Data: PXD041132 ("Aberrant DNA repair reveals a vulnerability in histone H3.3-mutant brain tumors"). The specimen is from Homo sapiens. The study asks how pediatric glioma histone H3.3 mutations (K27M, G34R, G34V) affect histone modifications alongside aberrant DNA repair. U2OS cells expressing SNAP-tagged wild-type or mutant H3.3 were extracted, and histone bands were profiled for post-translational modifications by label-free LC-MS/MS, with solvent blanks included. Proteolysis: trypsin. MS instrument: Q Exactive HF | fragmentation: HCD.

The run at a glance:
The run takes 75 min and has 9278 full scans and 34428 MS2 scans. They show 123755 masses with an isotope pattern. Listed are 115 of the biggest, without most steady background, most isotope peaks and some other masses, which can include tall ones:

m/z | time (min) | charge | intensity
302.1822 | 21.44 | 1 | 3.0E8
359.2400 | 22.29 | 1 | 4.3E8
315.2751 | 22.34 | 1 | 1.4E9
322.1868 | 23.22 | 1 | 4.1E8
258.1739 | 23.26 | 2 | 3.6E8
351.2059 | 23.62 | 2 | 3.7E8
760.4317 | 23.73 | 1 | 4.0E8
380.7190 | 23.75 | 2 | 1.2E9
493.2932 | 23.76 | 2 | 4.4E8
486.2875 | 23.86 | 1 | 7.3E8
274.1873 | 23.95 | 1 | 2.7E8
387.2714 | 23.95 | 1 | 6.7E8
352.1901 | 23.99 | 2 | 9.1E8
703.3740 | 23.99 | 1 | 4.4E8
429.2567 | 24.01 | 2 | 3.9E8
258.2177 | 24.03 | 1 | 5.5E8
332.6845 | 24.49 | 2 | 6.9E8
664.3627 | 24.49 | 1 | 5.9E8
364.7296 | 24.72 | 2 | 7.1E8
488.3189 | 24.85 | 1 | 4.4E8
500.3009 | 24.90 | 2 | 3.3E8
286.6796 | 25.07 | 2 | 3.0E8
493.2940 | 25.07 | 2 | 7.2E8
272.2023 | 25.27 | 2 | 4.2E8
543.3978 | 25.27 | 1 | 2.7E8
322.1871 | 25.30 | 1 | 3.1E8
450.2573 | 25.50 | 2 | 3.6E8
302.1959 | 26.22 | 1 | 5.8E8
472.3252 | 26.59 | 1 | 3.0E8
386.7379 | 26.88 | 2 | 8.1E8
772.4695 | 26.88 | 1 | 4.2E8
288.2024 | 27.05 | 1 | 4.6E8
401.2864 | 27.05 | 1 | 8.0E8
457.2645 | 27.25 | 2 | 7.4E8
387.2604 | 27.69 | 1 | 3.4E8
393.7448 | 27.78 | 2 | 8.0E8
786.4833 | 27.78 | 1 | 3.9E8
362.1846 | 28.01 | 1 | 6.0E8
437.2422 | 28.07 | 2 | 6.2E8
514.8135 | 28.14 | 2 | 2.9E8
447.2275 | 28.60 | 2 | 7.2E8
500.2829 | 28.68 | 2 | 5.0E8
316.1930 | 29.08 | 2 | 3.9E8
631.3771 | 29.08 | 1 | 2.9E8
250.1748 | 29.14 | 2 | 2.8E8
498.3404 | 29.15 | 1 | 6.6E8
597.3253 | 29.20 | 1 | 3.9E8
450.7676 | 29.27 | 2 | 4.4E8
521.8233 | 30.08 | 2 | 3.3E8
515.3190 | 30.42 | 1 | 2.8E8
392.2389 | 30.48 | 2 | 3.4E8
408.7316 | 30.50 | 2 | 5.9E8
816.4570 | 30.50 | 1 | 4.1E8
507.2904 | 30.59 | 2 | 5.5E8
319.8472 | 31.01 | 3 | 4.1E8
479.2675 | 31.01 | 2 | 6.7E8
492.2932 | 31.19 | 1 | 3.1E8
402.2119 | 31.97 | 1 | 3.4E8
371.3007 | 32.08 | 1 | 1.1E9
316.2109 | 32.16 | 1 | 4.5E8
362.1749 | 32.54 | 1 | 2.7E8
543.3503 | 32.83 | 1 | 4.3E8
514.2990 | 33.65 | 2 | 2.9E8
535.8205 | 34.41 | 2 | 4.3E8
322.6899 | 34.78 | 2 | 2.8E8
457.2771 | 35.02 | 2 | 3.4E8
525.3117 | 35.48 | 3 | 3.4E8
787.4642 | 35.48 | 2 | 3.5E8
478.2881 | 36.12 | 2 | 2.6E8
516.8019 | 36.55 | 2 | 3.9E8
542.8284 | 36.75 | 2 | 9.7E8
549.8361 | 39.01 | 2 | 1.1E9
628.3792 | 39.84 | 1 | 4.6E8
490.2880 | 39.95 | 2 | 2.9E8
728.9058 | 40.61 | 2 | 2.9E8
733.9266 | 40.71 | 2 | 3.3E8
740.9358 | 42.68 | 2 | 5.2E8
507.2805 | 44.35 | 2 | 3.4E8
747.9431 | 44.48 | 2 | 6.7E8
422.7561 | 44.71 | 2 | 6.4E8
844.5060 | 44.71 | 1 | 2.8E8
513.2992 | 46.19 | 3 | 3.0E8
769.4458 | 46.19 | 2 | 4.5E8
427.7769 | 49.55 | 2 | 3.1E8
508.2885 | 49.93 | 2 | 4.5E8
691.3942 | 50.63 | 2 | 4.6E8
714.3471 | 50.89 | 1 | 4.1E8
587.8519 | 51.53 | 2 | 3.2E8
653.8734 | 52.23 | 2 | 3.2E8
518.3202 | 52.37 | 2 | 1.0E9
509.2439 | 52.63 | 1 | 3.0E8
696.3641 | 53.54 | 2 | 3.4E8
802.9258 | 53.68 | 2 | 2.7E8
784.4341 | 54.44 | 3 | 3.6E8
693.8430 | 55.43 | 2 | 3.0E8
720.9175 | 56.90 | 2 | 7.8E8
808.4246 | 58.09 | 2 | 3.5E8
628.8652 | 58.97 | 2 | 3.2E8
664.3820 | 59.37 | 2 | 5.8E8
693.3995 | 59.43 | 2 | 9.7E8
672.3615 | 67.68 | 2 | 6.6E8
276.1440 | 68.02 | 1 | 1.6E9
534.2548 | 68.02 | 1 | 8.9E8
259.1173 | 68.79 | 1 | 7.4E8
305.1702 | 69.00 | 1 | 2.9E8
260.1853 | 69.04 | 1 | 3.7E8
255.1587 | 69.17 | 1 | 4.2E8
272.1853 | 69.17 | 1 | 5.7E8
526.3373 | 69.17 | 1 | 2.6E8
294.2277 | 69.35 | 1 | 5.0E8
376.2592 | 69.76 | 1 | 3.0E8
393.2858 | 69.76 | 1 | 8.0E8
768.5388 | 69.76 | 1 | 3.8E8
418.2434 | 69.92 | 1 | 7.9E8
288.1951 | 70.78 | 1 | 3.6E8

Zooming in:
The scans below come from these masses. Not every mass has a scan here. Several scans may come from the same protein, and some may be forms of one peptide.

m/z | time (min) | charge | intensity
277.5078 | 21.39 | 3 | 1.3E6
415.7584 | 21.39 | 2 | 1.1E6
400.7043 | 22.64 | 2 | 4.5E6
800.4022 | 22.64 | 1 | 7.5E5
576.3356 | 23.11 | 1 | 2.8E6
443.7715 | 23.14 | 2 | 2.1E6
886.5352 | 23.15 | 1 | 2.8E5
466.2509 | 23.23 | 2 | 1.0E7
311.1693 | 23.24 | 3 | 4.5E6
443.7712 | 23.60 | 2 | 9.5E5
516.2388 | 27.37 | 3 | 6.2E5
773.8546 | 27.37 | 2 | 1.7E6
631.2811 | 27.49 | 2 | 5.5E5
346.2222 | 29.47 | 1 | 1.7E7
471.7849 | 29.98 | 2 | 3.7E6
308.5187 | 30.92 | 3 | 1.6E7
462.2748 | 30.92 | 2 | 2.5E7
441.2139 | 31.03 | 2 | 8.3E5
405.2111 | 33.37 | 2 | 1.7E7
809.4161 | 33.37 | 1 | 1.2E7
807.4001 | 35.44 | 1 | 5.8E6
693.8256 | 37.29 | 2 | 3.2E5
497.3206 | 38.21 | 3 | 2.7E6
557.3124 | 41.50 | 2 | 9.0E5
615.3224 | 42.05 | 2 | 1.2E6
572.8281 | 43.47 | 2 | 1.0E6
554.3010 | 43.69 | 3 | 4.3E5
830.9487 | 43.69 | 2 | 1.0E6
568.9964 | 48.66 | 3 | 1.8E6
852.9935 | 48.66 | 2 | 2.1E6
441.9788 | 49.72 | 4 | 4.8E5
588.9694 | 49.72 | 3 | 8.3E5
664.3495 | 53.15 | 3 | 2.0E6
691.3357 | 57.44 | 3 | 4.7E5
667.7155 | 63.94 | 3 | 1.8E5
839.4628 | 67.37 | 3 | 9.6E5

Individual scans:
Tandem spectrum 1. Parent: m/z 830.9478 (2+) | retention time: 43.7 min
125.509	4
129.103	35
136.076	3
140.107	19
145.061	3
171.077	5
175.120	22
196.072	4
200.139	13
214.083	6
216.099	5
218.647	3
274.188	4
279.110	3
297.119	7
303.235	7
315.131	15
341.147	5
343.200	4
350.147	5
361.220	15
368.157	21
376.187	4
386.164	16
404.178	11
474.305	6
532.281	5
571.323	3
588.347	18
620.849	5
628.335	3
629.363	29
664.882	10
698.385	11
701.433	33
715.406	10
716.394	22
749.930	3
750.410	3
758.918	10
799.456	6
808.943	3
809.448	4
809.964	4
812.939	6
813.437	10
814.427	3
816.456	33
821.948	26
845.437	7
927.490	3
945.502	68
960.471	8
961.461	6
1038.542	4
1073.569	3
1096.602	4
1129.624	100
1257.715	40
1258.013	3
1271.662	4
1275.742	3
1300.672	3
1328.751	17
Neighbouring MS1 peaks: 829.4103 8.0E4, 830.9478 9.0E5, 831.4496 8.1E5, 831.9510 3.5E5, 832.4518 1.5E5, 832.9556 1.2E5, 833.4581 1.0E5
Best candidate: GSSTAKK[Propionyl]EDINLSVR
How sure: fairly high
Fragment matches: 145.061 b2, 175.120 y1, 200.139 internal AK, 214.083 b3-H2O, 274.188 y2, 315.131 b4-H2O, 361.220 y3, 386.164 b5-H2O, 404.178 b5, 474.305 y4, 571.323 y5-NH3, 588.347 y5, 620.849 y10-NH3^2+, 629.363 y10^2+, 664.882 y11^2+, 698.385 b7-H2O, 701.433 y6, 715.406 y12^2+, 716.394 b7, 750.410 y13-NH3^2+, 758.918 y13^2+, 816.456 y7, 821.948 precursor-H2O^2+, 845.437 b8, 927.490 y8-H2O, 945.502 y8, 960.471 b9, 1129.624 y9, 1257.715 y10, 1300.672 b12, 1328.751 y11

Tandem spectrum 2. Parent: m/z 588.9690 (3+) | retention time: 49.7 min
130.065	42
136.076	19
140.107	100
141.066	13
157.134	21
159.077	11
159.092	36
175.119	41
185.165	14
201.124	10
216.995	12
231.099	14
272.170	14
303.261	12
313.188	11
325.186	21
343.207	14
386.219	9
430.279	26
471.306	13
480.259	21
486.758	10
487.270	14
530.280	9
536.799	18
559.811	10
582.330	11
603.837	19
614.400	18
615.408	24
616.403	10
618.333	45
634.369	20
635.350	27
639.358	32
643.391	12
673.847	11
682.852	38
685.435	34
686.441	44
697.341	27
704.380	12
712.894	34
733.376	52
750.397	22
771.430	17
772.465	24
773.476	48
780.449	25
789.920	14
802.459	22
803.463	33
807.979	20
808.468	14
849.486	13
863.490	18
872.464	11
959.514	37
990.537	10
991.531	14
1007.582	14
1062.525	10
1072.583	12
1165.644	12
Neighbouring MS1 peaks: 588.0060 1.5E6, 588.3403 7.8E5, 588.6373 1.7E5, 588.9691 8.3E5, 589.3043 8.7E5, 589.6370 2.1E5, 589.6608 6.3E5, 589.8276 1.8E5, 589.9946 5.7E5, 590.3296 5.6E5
Best candidate: ADLTEYLSTHYKAPR
How sure: high
Fragment matches: 136.076 Imm-Y, 159.077 a2, 175.119 y1, 272.170 y2, 343.207 y3, 386.219 y6^2+, 471.306 y4, 480.259 y8^2+, 536.799 y9^2+, 618.333 y10^2+, 634.369 y5, 673.847 y11-H2O^2+, 682.852 y11^2+, 733.376 y12^2+, 771.430 y6, 789.920 y13^2+, 872.464 y7, 959.514 y8, 1072.583 y9

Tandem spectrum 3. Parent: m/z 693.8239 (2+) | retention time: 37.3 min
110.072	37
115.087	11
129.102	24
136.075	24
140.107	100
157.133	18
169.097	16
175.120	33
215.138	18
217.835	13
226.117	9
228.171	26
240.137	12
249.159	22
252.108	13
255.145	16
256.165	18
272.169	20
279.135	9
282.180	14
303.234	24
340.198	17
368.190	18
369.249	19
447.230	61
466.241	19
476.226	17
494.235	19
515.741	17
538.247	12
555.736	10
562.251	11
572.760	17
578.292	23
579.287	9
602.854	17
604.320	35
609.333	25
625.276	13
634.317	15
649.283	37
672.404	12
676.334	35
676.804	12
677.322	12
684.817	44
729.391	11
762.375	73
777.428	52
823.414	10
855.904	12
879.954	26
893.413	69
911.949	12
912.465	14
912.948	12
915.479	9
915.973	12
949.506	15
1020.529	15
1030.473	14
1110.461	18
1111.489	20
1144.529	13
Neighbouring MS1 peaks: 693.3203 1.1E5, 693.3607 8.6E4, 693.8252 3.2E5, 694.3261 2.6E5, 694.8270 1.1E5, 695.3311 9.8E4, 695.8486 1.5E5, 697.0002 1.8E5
Best candidate: ELNHMLSDTGNR
How sure: high
Fragment matches: 110.072 Imm-H, 175.120 y1, 215.138 a2, 447.230 y4, 466.241 a4, 476.226 b4-H2O, 494.235 b4, 515.741 y9^2+, 572.760 y10^2+, 625.276 b5, 649.283 y6, 684.817 precursor-H2O^2+, 762.375 y7, 893.413 y8, 1030.473 y9

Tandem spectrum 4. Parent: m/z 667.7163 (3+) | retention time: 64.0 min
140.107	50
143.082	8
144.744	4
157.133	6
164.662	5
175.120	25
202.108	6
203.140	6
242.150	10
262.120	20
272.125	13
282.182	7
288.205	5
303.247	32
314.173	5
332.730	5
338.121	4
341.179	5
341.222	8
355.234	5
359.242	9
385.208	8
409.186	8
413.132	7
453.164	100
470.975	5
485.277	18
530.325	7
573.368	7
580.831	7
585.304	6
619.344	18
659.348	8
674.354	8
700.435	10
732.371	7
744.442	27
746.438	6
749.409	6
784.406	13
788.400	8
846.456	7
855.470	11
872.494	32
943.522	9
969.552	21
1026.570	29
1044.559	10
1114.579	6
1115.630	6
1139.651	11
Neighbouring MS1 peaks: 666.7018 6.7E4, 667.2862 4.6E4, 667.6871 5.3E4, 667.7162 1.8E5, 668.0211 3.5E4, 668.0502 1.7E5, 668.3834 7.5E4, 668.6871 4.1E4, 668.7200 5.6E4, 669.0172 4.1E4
Best candidate: FNFVGK[Propionyl]ILGPQGNTIK[Propionyl]R
How sure: fairly high
Fragment matches: 175.120 y1, 262.120 b2, 341.222 internal VGK[Propionyl], 355.234 internal GK[Propionyl]I, 359.242 y2, 409.186 b3, 485.277 y8^2+, 573.368 y4, 732.371 b6-NH3, 744.442 y6, 749.409 b6, 855.470 y7-NH3, 872.494 y7, 969.552 y8, 1026.570 y9, 1139.651 y10

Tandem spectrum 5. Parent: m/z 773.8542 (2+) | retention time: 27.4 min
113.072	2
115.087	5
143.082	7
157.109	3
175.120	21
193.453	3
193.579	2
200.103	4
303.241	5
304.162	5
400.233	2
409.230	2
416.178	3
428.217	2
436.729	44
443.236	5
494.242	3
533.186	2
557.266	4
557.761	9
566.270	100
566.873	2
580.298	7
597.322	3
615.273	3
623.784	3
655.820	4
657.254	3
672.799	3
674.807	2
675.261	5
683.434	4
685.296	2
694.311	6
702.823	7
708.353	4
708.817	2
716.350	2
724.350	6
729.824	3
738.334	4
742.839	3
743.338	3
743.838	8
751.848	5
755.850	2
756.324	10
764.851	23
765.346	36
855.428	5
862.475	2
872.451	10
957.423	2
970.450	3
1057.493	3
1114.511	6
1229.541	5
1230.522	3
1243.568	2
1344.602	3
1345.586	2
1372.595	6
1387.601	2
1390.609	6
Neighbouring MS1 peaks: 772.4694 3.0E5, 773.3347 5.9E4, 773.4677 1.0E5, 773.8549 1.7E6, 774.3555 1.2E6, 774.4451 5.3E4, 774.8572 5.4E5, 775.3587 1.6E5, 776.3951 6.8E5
Best candidate: AAGTDGSDFQHRER
How sure: high
Fragment matches: 115.087 a2, 143.082 b2, 157.109 y1-H2O, 175.120 y1, 200.103 b3, 304.162 y2, 416.178 b5, 443.236 y3-NH3, 494.242 y7^2+, 557.266 y9-H2O^2+, 557.761 y9-NH3^2+, 566.270 y9^2+, 580.298 y4-NH3, 597.322 y4, 615.273 y10-NH3^2+, 623.784 y10^2+, 657.254 b8-H2O, 675.261 b8, 694.311 y12-NH3^2+, 702.823 y12^2+, 708.353 y5-NH3, 729.824 y13-NH3^2+, 738.334 y13^2+, 764.851 precursor-H2O^2+, 765.346 precursor-NH3^2+, 855.428 y6-NH3, 872.451 y6, 970.450 y7-NH3, 1057.493 y8-NH3, 1114.511 y9-NH3, 1229.541 y10-NH3, 1344.602 a13, 1372.595 b13, 1387.601 y12-NH3

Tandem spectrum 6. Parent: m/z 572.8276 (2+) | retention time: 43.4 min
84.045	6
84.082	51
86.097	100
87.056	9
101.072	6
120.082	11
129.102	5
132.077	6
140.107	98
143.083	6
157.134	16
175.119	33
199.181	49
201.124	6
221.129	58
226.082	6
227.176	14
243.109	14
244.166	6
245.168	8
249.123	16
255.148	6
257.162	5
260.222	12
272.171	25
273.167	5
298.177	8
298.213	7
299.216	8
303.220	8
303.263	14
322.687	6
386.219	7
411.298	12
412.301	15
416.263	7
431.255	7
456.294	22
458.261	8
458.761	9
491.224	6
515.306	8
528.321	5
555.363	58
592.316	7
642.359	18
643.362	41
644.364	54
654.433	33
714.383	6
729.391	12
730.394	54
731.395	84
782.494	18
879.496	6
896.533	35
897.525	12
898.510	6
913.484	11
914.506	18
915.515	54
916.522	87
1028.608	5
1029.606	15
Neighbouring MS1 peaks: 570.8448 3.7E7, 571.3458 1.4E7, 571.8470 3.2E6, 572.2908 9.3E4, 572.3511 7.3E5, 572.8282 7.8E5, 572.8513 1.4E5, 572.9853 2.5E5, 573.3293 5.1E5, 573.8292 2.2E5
Best candidate: TFNQVVK[Propionyl]PR
How sure: fairly high
Fragment matches: 84.045 Imm-Q-NH3, 87.056 Imm-N, 101.072 Imm-Q, 120.082 Imm-F, 175.119 y1, 221.129 a2, 249.123 b2, 255.148 y2-NH3, 272.171 y2, 456.294 y3, 491.224 b4, 555.363 y4, 654.433 y5, 782.494 y6, 879.496 y7-NH3, 896.533 y7

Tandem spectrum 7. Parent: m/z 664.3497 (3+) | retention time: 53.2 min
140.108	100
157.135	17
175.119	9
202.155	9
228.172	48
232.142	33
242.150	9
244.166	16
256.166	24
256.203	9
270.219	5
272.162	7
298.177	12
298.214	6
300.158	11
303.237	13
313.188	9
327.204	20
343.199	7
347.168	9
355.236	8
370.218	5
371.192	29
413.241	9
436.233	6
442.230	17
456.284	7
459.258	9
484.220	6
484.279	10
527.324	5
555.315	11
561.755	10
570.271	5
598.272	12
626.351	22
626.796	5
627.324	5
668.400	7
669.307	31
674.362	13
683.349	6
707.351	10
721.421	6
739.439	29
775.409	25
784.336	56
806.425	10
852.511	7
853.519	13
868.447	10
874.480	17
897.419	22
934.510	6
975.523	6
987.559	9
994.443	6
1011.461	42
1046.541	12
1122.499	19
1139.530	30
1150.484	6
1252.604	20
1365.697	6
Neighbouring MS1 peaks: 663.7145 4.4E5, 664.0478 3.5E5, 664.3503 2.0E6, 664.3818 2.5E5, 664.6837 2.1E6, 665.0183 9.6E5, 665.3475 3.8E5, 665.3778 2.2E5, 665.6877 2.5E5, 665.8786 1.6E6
Best candidate: K[Propionyl]AADK[Propionyl]LIQNLDANHDGR
How sure: medium
Also possible: [Propionyl]-KAADK[Propionyl]LIQNLDANHDGR, very low
Fragment matches for the first candidate: 157.135 a1, 175.119 y1, 228.172 a2, 232.142 y2, 242.150 internal IQ, 256.166 b2, 270.219 internal K[Propionyl]L-CO, 272.162 internal DK[Propionyl]-CO, 298.214 internal K[Propionyl]L, 300.158 internal DK[Propionyl], 327.204 b3, 347.168 y3, 355.236 internal LIQ, 370.218 b6^2+, 371.192 internal ADK[Propionyl], 413.241 internal DK[Propionyl]L, 442.230 b4, 484.220 y4, 484.279 internal ADK[Propionyl]L, 561.755 y10-NH3^2+, 570.271 y10^2+, 598.272 y5, 626.351 b5, 669.307 y6, 683.349 y12^2+, 721.421 b6-H2O, 739.439 b6, 775.409 y13^2+, 784.336 y7, 852.511 b7, 868.447 y15^2+, 897.419 y8, 994.443 y9-NH3, 1011.461 y9, 1122.499 y10-NH3, 1139.530 y10, 1252.604 y11, 1365.697 y12

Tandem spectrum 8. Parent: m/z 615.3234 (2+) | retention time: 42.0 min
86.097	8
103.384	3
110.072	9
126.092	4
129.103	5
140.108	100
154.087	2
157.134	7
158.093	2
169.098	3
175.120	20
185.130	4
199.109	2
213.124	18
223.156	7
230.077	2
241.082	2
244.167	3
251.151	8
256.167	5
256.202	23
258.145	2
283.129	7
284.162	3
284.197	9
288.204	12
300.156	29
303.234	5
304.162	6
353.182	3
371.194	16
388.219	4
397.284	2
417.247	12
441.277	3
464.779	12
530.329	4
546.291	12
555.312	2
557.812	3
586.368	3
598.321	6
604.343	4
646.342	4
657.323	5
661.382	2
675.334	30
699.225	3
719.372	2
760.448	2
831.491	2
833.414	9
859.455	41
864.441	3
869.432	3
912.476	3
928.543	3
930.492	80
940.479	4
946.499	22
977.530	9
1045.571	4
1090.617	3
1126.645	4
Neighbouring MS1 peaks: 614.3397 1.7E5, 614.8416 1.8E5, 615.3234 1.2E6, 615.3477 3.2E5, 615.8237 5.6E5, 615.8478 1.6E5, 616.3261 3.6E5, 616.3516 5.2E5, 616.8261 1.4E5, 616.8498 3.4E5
Best candidate: DK[Propionyl]AK[Propionyl]EEELR
How sure: fairly high
Fragment matches: 86.097 Imm-L/I, 158.093 y1-NH3, 175.120 y1, 256.167 internal K[Propionyl]A, 283.129 b2-NH3, 288.204 y2, 300.156 b2, 353.182 b3-H2O, 371.194 b3, 417.247 y3, 546.291 y4, 555.312 b4, 557.812 y8^2+, 657.323 y5-H2O, 675.334 y5, 859.455 y6, 912.476 y7-H2O, 930.492 y7

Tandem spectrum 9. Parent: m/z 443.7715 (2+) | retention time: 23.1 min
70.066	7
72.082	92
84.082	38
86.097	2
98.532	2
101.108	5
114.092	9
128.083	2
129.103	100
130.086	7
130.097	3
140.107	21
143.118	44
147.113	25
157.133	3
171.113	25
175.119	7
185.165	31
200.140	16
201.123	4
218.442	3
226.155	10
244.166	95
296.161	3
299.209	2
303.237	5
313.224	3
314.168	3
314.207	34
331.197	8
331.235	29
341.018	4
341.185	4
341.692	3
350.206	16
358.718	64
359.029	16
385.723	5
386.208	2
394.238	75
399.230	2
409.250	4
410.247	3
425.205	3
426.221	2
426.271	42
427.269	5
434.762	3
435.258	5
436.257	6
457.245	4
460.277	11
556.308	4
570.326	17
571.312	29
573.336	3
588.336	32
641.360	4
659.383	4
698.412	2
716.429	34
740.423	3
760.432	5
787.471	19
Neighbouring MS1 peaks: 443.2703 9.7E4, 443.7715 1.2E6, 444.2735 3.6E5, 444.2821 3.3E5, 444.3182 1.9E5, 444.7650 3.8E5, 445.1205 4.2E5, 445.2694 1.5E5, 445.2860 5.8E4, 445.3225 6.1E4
Best candidate: VAKQEK[Propionyl]K
How sure: fairly high
Fragment matches: 72.082 Imm-V, 84.082 Imm-K-NH3, 101.108 Imm-K, 129.103 y1-H2O, 130.086 y1-NH3, 143.118 a2, 147.113 y1, 171.113 b2, 200.140 internal AK, 299.209 b3, 313.224 y2-H2O, 314.207 y2-NH3, 331.235 y2, 350.206 y5-NH3^2+, 358.718 y5^2+, 385.723 y6-NH3^2+, 394.238 y6^2+, 427.269 b4, 434.762 precursor-H2O^2+, 435.258 precursor-NH3^2+, 457.245 internal AKQE, 460.277 y3, 556.308 b5, 570.326 y4-H2O, 571.312 y4-NH3, 588.336 y4, 716.429 y5, 787.471 y6

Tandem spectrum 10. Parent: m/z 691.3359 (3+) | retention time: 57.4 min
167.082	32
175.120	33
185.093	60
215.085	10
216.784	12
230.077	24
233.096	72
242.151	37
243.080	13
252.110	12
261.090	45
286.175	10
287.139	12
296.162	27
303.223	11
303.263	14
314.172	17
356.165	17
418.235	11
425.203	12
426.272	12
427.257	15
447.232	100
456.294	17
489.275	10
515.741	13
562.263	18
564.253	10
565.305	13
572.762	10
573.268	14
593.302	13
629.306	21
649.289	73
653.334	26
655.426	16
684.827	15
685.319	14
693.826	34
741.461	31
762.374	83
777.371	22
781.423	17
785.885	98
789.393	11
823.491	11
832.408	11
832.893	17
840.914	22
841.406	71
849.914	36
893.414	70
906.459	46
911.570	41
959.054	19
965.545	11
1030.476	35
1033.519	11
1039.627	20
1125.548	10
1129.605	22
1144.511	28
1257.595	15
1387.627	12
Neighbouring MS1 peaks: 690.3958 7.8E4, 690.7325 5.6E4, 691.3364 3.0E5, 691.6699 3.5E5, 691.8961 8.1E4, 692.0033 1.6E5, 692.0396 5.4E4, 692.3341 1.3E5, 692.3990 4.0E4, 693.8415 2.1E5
Relative to scan 3, the neutral mass is about 685.35 Da heavier. Recurring here: that scan's y1, y4, y6, y7, y8, y9, y9^2+ and y10^2+.
Best candidate: EMLQK[Propionyl]ELNHMLSDTGNR
How sure: fairly high
Fragment matches: 175.120 y1, 233.096 a2, 242.151 internal LQ, 243.080 b2-H2O, 252.110 internal NH, 261.090 b2, 286.175 internal K[Propionyl]E-CO, 296.162 internal K[Propionyl]E-H2O, 314.172 internal K[Propionyl]E, 356.165 b3-H2O, 426.272 internal LQK[Propionyl], 427.257 internal K[Propionyl]EL, 447.232 y4, 515.741 y9^2+, 562.263 y5, 564.253 y10-NH3^2+, 572.762 y10^2+, 629.306 y11^2+, 649.289 y6, 684.827 y12-H2O^2+, 693.826 y12^2+, 762.374 y7, 777.371 y13-NH3^2+, 785.885 y13^2+, 840.914 y14-H2O^2+, 841.406 y14-NH3^2+, 849.914 y14^2+, 893.414 y8, 906.459 y15^2+, 1030.476 y9, 1144.511 y10, 1257.595 y11

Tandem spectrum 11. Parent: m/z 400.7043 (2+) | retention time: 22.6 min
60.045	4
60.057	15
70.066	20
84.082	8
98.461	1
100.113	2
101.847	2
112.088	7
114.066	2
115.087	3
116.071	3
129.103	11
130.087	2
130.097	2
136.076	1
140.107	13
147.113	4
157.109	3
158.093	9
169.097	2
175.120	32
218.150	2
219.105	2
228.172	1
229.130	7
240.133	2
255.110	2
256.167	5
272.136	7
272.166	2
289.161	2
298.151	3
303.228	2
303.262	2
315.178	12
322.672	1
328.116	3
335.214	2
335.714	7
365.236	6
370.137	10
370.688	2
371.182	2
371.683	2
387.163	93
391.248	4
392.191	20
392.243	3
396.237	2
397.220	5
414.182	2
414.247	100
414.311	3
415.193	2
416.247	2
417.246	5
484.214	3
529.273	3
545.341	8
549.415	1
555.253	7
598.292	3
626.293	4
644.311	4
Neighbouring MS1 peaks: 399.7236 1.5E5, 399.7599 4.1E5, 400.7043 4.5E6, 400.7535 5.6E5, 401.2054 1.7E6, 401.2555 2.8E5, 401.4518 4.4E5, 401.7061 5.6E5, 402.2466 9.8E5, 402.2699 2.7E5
Best candidate: RDDPAAR
How sure: high
Fragment matches: 70.066 Imm-P, 112.088 Imm-R-NH3, 157.109 y1-H2O, 158.093 y1-NH3, 169.097 internal PA, 175.120 y1, 229.130 y2-NH3, 240.133 internal PAA, 255.110 b2-NH3, 272.136 b2, 328.116 internal DDP, 370.137 b3-NH3, 387.163 b3, 392.191 precursor-NH3^2+, 396.237 y4-H2O, 397.220 y4-NH3, 414.247 y4, 484.214 b4, 529.273 y5, 555.253 b5, 598.292 a6, 626.293 b6

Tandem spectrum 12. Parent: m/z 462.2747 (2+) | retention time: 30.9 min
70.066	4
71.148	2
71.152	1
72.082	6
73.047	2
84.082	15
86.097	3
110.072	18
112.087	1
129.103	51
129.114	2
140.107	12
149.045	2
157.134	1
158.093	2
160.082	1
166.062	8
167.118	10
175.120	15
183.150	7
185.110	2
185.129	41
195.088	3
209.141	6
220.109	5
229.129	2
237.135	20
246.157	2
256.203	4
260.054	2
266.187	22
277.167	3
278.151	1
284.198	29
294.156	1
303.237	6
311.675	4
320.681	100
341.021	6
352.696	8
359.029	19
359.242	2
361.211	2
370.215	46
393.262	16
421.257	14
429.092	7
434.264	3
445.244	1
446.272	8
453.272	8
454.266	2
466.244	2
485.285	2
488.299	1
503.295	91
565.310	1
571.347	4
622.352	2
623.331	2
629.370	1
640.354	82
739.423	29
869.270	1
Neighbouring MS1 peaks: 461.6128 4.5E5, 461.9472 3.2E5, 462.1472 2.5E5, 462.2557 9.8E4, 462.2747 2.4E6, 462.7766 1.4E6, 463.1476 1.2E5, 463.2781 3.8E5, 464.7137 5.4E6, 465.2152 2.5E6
Best candidate: [Propionyl]-KVHGSLAR
How sure: fairly high
Fragment matches: 72.082 Imm-V, 84.082 Imm-K-NH3, 86.097 Imm-L/I, 110.072 Imm-H, 112.087 Imm-R-NH3, 129.114 Imm-R, 157.134 a1, 158.093 y1-NH3, 175.120 y1, 185.129 b1, 195.088 internal HG, 209.141 internal VH-CO, 229.129 y2-NH3, 237.135 internal VH, 246.157 y2, 256.203 a2, 266.187 b2-H2O, 284.198 b2, 294.156 internal VHG, 311.675 y6-H2O^2+, 320.681 y6^2+, 359.242 y3, 361.211 y7-H2O^2+, 370.215 y7^2+, 393.262 a3, 421.257 b3, 446.272 y4, 453.272 precursor-H2O^2+, 485.285 y5-H2O, 503.295 y5, 565.310 b5, 623.331 y6-NH3, 640.354 y6, 739.423 y7

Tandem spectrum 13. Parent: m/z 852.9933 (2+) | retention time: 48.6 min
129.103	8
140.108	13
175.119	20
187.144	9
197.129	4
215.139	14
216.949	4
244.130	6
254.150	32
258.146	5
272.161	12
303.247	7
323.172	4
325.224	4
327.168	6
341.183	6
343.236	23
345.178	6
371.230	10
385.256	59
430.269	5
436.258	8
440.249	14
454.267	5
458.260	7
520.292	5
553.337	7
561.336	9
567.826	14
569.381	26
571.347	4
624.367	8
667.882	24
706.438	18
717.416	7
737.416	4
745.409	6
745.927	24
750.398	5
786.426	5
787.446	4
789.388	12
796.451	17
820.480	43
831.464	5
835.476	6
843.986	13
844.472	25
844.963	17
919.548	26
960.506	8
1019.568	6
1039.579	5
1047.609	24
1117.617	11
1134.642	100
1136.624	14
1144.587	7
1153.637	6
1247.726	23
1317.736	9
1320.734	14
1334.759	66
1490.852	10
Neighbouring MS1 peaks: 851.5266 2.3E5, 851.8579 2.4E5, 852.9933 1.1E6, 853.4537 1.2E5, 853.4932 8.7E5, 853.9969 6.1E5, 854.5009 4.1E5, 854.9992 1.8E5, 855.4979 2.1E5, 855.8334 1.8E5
Best candidate: LTGVSISQVNHK[Propionyl]PLR
How sure: fairly high
Fragment matches: 175.119 y1, 187.144 a2, 197.129 b2-H2O, 215.139 b2, 244.130 internal GVS, 254.150 b3-H2O, 258.146 internal TGV, 272.161 b3, 343.236 a4, 345.178 internal TGVS, 371.230 b4, 385.256 y3, 430.269 a5, 440.249 b5-H2O, 458.260 b5, 553.337 b6-H2O, 567.826 y9^2+, 569.381 y4, 571.347 b6, 624.367 y10^2+, 667.882 y11^2+, 706.438 y5, 717.416 y12^2+, 737.416 y13-NH3^2+, 745.927 y13^2+, 787.446 y14-H2O^2+, 796.451 y14^2+, 820.480 y6, 843.986 precursor-H2O^2+, 844.472 precursor-NH3^2+, 919.548 y7, 1047.609 y8, 1117.617 y9-NH3, 1134.642 y9, 1247.726 y10, 1317.736 y11-NH3, 1320.734 b12, 1334.759 y11, 1490.852 y13

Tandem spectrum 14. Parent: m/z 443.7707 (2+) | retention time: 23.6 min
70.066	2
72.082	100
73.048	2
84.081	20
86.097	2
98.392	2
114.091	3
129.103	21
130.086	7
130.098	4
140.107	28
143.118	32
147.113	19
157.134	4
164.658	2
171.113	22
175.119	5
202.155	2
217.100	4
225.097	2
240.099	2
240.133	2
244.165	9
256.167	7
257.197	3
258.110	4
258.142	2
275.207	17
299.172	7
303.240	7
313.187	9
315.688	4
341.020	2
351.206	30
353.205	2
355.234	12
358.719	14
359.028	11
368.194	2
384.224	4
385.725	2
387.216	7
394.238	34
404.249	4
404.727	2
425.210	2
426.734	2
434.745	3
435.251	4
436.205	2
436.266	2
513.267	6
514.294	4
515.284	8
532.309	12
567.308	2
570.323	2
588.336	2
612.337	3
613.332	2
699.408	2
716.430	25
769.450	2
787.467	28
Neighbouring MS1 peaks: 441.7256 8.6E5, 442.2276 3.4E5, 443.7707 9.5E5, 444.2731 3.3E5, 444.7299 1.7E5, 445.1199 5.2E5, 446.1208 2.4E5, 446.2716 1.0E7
The same precursor as scan 9 and at about the same time. A modification may sit on another residue here, which would move the fragments between the two sites. Shared peaks include scan 9's b2, y1, y5, y5^2+, y6 and y6^2+.
Best candidate: VAK[Propionyl]QEKK
How sure: fairly high
Fragment matches: 72.082 Imm-V, 84.081 Imm-K-NH3, 129.103 y1-H2O, 130.086 y1-NH3, 143.118 a2, 147.113 y1, 171.113 b2, 240.099 internal QE-H2O, 256.167 internal AK[Propionyl], 257.197 y2-H2O, 258.110 internal QE, 258.142 y4-NH3^2+, 275.207 y2, 313.187 internal K[Propionyl]Q, 355.234 b3, 358.719 y5^2+, 384.224 internal AK[Propionyl]Q, 385.725 y6-NH3^2+, 394.238 y6^2+, 404.249 y3, 513.267 internal AK[Propionyl]QE, 514.294 y4-H2O, 515.284 y4-NH3, 532.309 y4, 570.323 internal K[Propionyl]QEK, 612.337 b5, 699.408 y5-NH3, 716.430 y5, 769.450 y6-H2O, 787.467 y6

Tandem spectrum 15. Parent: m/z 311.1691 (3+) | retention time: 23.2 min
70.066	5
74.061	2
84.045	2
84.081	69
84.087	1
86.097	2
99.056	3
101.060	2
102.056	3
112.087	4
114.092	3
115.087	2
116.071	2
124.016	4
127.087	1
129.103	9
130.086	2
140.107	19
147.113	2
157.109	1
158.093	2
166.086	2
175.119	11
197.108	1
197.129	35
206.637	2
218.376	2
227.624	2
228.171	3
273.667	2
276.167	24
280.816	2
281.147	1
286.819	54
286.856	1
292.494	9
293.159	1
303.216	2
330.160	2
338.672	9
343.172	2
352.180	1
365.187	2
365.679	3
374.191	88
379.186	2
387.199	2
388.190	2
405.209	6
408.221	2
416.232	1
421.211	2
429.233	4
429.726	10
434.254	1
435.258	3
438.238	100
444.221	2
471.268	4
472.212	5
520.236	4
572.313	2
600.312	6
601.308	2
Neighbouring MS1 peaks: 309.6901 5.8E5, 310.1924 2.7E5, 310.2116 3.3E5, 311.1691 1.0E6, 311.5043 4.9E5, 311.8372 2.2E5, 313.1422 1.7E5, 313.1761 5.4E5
Best candidate: K[Propionyl]ARDETR
How sure: fairly high
Fragment matches: 74.061 Imm-T, 84.045 Imm-E-H2O, 102.056 Imm-E, 112.087 Imm-R-NH3, 157.109 y1-H2O, 158.093 y1-NH3, 175.119 y1, 206.637 b3^2+, 228.171 a2, 276.167 y2, 330.160 y5-NH3^2+, 338.672 y5^2+, 343.172 internal ARD, 365.187 y6-H2O^2+, 365.679 y6-NH3^2+, 374.191 y6^2+, 387.199 y3-H2O, 405.209 y3, 472.212 internal ARDE, 520.236 y4

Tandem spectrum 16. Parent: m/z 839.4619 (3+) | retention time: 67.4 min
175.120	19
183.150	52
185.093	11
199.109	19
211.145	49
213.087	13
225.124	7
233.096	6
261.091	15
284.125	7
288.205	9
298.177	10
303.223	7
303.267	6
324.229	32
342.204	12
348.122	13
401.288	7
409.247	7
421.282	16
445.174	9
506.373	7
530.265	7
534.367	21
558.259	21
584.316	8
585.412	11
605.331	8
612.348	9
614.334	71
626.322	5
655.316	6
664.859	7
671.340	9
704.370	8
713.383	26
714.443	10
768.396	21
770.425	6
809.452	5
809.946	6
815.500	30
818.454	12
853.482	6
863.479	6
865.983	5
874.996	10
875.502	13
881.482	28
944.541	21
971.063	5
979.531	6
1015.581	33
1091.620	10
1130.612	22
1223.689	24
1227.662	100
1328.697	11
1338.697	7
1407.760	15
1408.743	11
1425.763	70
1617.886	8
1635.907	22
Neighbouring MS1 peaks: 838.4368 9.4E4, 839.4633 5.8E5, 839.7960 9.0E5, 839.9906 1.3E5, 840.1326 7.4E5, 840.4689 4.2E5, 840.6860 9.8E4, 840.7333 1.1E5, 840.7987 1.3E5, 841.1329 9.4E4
Best candidate: MESPIPILPLPTPDAETEK[Propionyl]LIR
How sure: fairly high
Fragment matches: 175.120 y1, 183.150 internal PI-CO, 185.093 internal SP, 199.109 internal PT, 211.145 internal PI, 213.087 internal PD, 233.096 a2, 261.091 b2, 284.125 internal PDA, 288.205 y2, 298.177 internal SPI, 324.229 internal IPI, 348.122 b3, 401.288 y3, 409.247 internal PLPT, 421.282 internal PIPI, 445.174 b4, 530.265 a5, 534.367 internal PIPIL, 558.259 b5, 585.412 y4, 605.331 y10-H2O^2+, 614.334 y10^2+, 655.316 b6, 664.859 y11^2+, 704.370 y12-H2O^2+, 713.383 y12^2+, 714.443 y5, 768.396 b7, 809.452 y14-H2O^2+, 809.946 y14-NH3^2+, 815.500 y6, 818.454 y14^2+, 853.482 a8, 863.479 b8-H2O, 865.983 y15-H2O^2+, 874.996 y15^2+, 875.502 y15^2+ iso1, 881.482 b8, 944.541 y7, 971.063 y17-H2O^2+, 1015.581 y8, 1091.620 b10, 1130.612 y9, 1227.662 y10, 1328.697 y11, 1407.760 y12-H2O, 1408.743 y12-NH3, 1425.763 y12, 1617.886 y14-H2O, 1635.907 y14

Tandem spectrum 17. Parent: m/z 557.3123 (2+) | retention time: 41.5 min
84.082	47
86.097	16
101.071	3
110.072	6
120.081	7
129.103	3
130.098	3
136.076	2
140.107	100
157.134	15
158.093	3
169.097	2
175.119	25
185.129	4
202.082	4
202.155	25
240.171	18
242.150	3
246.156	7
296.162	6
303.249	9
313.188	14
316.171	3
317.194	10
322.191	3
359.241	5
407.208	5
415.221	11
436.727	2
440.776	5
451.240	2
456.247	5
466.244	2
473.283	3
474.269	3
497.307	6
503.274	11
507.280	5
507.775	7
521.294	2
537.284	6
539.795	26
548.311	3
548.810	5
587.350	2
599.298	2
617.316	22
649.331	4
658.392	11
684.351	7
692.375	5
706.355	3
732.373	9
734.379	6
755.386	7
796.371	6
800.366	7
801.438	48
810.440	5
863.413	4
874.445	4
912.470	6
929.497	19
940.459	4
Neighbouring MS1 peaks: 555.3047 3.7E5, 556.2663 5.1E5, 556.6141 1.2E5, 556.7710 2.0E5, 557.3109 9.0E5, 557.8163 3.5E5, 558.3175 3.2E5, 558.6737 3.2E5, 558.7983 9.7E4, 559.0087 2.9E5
Best candidate: K[Propionyl]QK[Propionyl]NWAAR
How sure: medium
Also possible: [Propionyl]-KQK[Propionyl]NWAAR, very low
Fragment matches for the first candidate: 101.071 Imm-Q, 157.134 a1, 158.093 y1-NH3, 175.119 y1, 246.156 y2, 296.162 b2-NH3, 313.188 b2, 317.194 y3, 497.307 b3, 503.274 y4, 548.311 precursor-H2O^2+, 617.316 y5, 801.438 y6, 912.470 y7-NH3, 929.497 y7

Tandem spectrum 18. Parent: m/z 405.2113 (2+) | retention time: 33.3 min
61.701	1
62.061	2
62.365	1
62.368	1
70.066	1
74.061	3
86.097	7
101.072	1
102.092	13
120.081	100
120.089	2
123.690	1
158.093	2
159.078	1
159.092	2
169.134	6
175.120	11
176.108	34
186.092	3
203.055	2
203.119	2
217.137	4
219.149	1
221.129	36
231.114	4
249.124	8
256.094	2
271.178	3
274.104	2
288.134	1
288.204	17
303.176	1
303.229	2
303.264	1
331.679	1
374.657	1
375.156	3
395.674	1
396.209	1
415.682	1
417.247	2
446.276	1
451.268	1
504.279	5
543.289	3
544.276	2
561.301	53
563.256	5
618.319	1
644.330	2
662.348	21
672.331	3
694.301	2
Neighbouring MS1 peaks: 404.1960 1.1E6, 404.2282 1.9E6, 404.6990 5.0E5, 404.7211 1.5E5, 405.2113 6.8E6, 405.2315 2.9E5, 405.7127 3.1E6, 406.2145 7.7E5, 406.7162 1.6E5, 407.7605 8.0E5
Best candidate: FTGSEIR
How sure: fairly high
Fragment matches: 74.061 Imm-T, 86.097 Imm-L/I, 120.081 Imm-F, 158.093 y1-NH3, 159.078 internal TG, 175.120 y1, 221.129 a2, 231.114 b2-H2O, 249.124 b2, 256.094 internal GSE-H2O, 271.178 y2-NH3, 274.104 internal GSE, 288.134 b3-H2O, 288.204 y2, 331.679 y6^2+, 396.209 precursor-H2O^2+, 417.247 y3, 504.279 y4, 543.289 y5-H2O, 544.276 y5-NH3, 561.301 y5, 662.348 y6

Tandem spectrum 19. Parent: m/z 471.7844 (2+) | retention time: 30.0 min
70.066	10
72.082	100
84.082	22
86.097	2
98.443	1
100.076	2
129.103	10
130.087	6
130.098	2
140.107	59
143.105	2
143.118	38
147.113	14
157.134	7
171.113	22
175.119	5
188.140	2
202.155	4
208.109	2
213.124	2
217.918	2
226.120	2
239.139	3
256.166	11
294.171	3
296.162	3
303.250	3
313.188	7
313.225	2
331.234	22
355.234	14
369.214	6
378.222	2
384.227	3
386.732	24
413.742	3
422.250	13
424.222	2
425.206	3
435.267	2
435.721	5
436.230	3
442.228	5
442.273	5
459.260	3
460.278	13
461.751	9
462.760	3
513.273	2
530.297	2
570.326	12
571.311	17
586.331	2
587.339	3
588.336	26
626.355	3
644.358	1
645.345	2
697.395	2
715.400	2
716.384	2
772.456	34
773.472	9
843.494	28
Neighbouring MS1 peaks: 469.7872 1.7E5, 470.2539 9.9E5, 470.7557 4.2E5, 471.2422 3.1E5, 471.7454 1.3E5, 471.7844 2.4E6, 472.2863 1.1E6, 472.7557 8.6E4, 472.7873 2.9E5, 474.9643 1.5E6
Relative to scan 9, this peptide measures about 56.03 Da heavier. The peaks in common include that scan's b2, y1, y2, y3 and y4. Moved by the same mass, divided by the ion's charge: that scan's b3 to 355.234, y5 to 772.456, y5^2+ to 386.732, y6 to 843.494, y6^2+ to 422.250.
Best candidate: VAK[Propionyl]QEK[Propionyl]K
How sure: fairly high
Fragment matches: 72.082 Imm-V, 84.082 Imm-K-NH3, 129.103 y1-H2O, 130.087 y1-NH3, 143.118 a2, 147.113 y1, 171.113 b2, 256.166 internal AK[Propionyl], 313.188 internal K[Propionyl]Q, 313.225 y2-H2O, 331.234 y2, 355.234 b3, 378.222 y5-NH3^2+, 384.227 internal AK[Propionyl]Q, 386.732 y5^2+, 413.742 y6-NH3^2+, 422.250 y6^2+, 424.222 internal K[Propionyl]QE-H2O, 442.228 internal K[Propionyl]QE, 460.278 y3, 570.326 y4-H2O, 571.311 y4-NH3, 588.336 y4, 626.355 internal K[Propionyl]QEK[Propionyl], 772.456 y5, 843.494 y6

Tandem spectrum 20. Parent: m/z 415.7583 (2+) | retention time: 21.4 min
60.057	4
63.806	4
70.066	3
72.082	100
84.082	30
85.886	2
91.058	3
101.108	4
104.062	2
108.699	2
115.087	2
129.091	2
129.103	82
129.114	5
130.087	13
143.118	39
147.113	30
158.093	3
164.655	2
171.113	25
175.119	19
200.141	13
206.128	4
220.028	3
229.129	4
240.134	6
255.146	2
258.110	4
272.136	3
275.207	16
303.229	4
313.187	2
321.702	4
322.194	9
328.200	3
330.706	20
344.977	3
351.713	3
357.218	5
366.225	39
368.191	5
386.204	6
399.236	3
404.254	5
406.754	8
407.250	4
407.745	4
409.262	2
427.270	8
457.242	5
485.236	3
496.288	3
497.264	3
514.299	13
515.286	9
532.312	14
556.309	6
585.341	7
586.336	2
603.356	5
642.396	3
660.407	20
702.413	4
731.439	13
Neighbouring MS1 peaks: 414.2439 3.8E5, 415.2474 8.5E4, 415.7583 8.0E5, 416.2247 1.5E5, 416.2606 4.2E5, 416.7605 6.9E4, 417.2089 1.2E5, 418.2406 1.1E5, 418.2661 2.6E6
Relative to scan 14, the neutral mass is about 56.02 Da lighter. Shared peaks include scan 14's b2, y1, y2, y3 and y4. Shifted by that mass, divided by the ion's charge: that scan's b5 to 556.309, y5 to 660.407, y5^2+ to 330.706, y6 to 731.439, y6^2+ to 366.225.
Best candidate: VAKQEKK
How sure: high
Fragment matches: 72.082 Imm-V, 84.082 Imm-K-NH3, 101.108 Imm-K, 129.103 y1-H2O, 130.087 y1-NH3, 143.118 a2, 147.113 y1, 171.113 b2, 200.141 internal AK, 258.110 internal QE, 275.207 y2, 321.702 y5-H2O^2+, 322.194 y5-NH3^2+, 328.200 internal AKQ, 330.706 y5^2+, 357.218 y6-H2O^2+, 366.225 y6^2+, 368.191 internal KQE-H2O, 386.204 internal KQE, 404.254 y3, 406.754 precursor-H2O^2+, 407.250 precursor-NH3^2+, 409.262 b4-H2O, 427.270 b4, 457.242 internal AKQE, 514.299 y4-H2O, 515.286 y4-NH3, 532.312 y4, 556.309 b5, 642.396 y5-H2O, 660.407 y5, 731.439 y6

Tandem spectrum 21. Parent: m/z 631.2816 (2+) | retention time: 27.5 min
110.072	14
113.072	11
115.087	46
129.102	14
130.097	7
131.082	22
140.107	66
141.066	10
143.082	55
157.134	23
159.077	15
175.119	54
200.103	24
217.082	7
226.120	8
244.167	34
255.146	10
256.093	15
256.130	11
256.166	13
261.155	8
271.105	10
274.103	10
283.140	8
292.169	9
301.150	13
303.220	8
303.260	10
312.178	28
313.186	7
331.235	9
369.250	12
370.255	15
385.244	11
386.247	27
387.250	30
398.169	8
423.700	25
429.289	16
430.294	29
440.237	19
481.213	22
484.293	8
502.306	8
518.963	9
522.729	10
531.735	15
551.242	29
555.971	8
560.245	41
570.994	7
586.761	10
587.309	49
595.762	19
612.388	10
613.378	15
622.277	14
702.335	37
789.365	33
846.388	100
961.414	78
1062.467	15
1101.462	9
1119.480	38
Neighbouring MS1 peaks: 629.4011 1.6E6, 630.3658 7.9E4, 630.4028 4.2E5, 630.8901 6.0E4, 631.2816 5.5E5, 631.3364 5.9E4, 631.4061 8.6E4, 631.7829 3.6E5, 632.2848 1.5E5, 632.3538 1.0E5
Relative to scan 5, the neutral mass is about 285.15 Da lighter. Recurring here: scan 5's b2, b3 and y1. Moved by the same mass, divided by the ion's charge: that scan's y4 to 312.178 (y2 here), y6 to 587.309 (y4 here), y9^2+ to 423.700 (y7^2+ here), y10^2+ to 481.213 (y8^2+ here), y12^2+ to 560.245 (y10^2+ here).
Best candidate: AAGTDGSDFQHR
How sure: high
Fragment matches: 110.072 Imm-H, 115.087 a2, 131.082 internal GT-CO, 141.066 internal GT-H2O, 143.082 b2, 159.077 internal GT, 175.119 y1, 200.103 b3, 217.082 internal TD, 256.093 internal GTD-H2O, 274.103 internal GTD, 283.140 b4-H2O, 301.150 b4, 312.178 y2, 398.169 b5-H2O, 423.700 y7^2+, 440.237 y3, 481.213 y8^2+, 522.729 y9-H2O^2+, 531.735 y9^2+, 551.242 y10-H2O^2+, 560.245 y10^2+, 586.761 y11-H2O^2+, 587.309 y4, 595.762 y11^2+, 622.277 precursor-H2O^2+, 702.335 y5, 789.365 y6, 846.388 y7, 961.414 y8, 1062.467 y9, 1101.462 y10-H2O, 1119.480 y10

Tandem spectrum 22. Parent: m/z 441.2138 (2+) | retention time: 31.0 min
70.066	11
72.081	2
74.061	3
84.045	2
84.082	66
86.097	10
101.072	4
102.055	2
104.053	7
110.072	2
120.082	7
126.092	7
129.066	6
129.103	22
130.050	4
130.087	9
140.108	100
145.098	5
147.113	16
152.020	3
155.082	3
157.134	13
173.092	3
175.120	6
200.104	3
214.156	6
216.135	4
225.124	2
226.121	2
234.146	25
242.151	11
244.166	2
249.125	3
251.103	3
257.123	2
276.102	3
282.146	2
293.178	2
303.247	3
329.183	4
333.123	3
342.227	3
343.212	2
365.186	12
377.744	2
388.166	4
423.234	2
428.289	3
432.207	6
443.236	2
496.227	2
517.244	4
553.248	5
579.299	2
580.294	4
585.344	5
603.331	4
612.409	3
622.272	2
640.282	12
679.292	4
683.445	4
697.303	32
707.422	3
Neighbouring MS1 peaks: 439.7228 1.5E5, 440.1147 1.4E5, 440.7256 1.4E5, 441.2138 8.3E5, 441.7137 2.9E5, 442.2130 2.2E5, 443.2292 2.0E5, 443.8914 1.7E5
Best candidate: K[Propionyl]GSGMMSK
How sure: medium
Also possible: [Propionyl]-KGSGMMSK, very low
Fragment matches for the first candidate: 84.082 Imm-K-NH3, 104.053 Imm-M, 129.103 y1-H2O, 130.087 y1-NH3, 147.113 y1, 157.134 a1, 214.156 a2, 216.135 y2-H2O, 225.124 b2-NH3, 234.146 y2, 242.151 b2, 276.102 internal SGM, 329.183 b3, 333.123 internal GSGM, 365.186 y3, 432.207 precursor-H2O^2+, 496.227 y4, 517.244 b5, 553.248 y5, 622.272 y6-H2O, 640.282 y6, 679.292 y7-H2O, 697.303 y7

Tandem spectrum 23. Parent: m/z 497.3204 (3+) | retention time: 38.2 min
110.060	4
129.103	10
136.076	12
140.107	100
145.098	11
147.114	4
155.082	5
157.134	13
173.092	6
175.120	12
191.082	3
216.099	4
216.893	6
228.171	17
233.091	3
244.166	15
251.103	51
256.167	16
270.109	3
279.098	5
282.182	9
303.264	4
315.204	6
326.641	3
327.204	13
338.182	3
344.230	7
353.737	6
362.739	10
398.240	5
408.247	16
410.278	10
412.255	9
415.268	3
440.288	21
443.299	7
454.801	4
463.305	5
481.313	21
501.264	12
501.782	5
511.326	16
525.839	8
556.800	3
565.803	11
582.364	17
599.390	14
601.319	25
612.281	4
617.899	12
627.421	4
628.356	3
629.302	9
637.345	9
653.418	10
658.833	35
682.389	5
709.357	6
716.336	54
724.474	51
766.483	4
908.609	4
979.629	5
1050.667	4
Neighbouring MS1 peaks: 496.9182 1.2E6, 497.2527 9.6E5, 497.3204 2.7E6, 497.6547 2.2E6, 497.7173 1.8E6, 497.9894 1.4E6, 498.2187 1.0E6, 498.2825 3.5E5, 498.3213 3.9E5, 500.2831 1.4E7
Best candidate: KVAVPKKPEVPPAK at M+2
How sure: very low
Fragment matches: 129.103 y1-H2O, 147.114 y1, 228.171 b2, 256.167 y5^2+, 282.182 b3-NH3, 315.204 y3, 412.255 y4, 511.326 y5

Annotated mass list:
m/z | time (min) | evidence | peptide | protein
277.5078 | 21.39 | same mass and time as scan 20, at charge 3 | VAKQEKK | FAU
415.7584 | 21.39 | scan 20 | VAKQEKK | FAU
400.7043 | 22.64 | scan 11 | RDDPAAR | KHDRBS1
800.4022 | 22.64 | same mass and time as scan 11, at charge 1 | RDDPAAR | KHDRBS1
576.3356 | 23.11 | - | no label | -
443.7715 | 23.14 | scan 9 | VAKQEK[Propionyl]K | FAU
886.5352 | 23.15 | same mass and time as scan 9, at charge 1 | VAKQEK[Propionyl]K | FAU
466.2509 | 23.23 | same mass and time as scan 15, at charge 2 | K[Propionyl]ARDETR | MAGEB2
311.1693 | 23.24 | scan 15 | K[Propionyl]ARDETR | MAGEB2
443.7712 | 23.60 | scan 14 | VAK[Propionyl]QEKK | FAU
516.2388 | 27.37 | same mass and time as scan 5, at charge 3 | AAGTDGSDFQHRER | JAGN1
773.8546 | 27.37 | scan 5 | AAGTDGSDFQHRER | JAGN1
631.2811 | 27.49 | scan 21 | AAGTDGSDFQHR | JAGN1
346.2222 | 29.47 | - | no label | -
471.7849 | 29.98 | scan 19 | VAK[Propionyl]QEK[Propionyl]K | FAU
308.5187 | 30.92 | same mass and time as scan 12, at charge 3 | [Propionyl]-KVHGSLAR | FAU
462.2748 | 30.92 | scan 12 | [Propionyl]-KVHGSLAR | FAU
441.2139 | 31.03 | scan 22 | K[Propionyl]GSGMMSK (site uncertain) | CALB2
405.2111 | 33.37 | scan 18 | FTGSEIR | UQCRC1 (or a close relative)
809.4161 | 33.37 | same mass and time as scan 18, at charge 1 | FTGSEIR | UQCRC1 (or a close relative)
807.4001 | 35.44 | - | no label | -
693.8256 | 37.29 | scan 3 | ELNHMLSDTGNR | S100A16
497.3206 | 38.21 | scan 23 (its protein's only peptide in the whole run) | KVAVPKKPEVPPAK at M+2 (only a guess) | TTN, if the peptide is right (rests on one peptide)
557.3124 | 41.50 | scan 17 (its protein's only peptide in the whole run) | K[Propionyl]QK[Propionyl]NWAAR (site uncertain) | NDUFAF5 (rests on one peptide)
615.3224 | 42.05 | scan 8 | DK[Propionyl]AK[Propionyl]EEELR | KHDRBS1 (or a close relative)
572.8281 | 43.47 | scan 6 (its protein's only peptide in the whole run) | TFNQVVK[Propionyl]PR | GPKOW (rests on one peptide)
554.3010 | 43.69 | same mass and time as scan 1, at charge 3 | GSSTAKK[Propionyl]EDINLSVR | TRIP13
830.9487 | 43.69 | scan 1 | GSSTAKK[Propionyl]EDINLSVR | TRIP13
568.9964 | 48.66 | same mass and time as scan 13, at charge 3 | LTGVSISQVNHK[Propionyl]PLR | FLOT1
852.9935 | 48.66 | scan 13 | LTGVSISQVNHK[Propionyl]PLR | FLOT1
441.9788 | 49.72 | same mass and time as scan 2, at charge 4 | ADLTEYLSTHYKAPR | UQCRC1
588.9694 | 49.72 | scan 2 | ADLTEYLSTHYKAPR | UQCRC1
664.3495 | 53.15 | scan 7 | K[Propionyl]AADK[Propionyl]LIQNLDANHDGR (site uncertain) | S100A16
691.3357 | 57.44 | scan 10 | EMLQK[Propionyl]ELNHMLSDTGNR | S100A16
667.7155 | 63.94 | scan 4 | FNFVGK[Propionyl]ILGPQGNTIK[Propionyl]R | KHDRBS1
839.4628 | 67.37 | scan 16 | MESPIPILPLPTPDAETEK[Propionyl]LIR | SEPTIN5

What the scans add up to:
- Scans 2 and 18: 2 peptides of Cytochrome b-c1 complex subunit 1, mitochondrial (UQCRC1, P31930). These scans cover residues 214-228 and 270-276 of its 480 residues. 1 of the peptides could also come from a close relative.
- Scans 3, 7 and 10: 3 peptides of Protein S100-A16 (S100A16, Q96FQ6). These scans cover residues 40-73 of its 103 residues.
- Scans 4, 8 and 11: 3 peptides of KH domain-containing, RNA-binding, signal transduction-associated protein 1 (KHDRBS1, Q07666). These scans cover residues 4-10, 170-186 and 205-213 of its 443 residues. 1 of the peptides could also come from a close relative.
- Scans 5 and 21: 2 peptides of Protein jagunal homolog 1 (JAGN1, Q8N5M9). These scans cover residues 9-22 of its 183 residues.
- Scans 9, 12, 14, 19 and 20: 2 peptides of Ubiquitin-like FUBI-ribosomal protein eS30 fusion protein (FAU, P62861). These scans cover residues 75-82 and 93-99 of its 133 residues.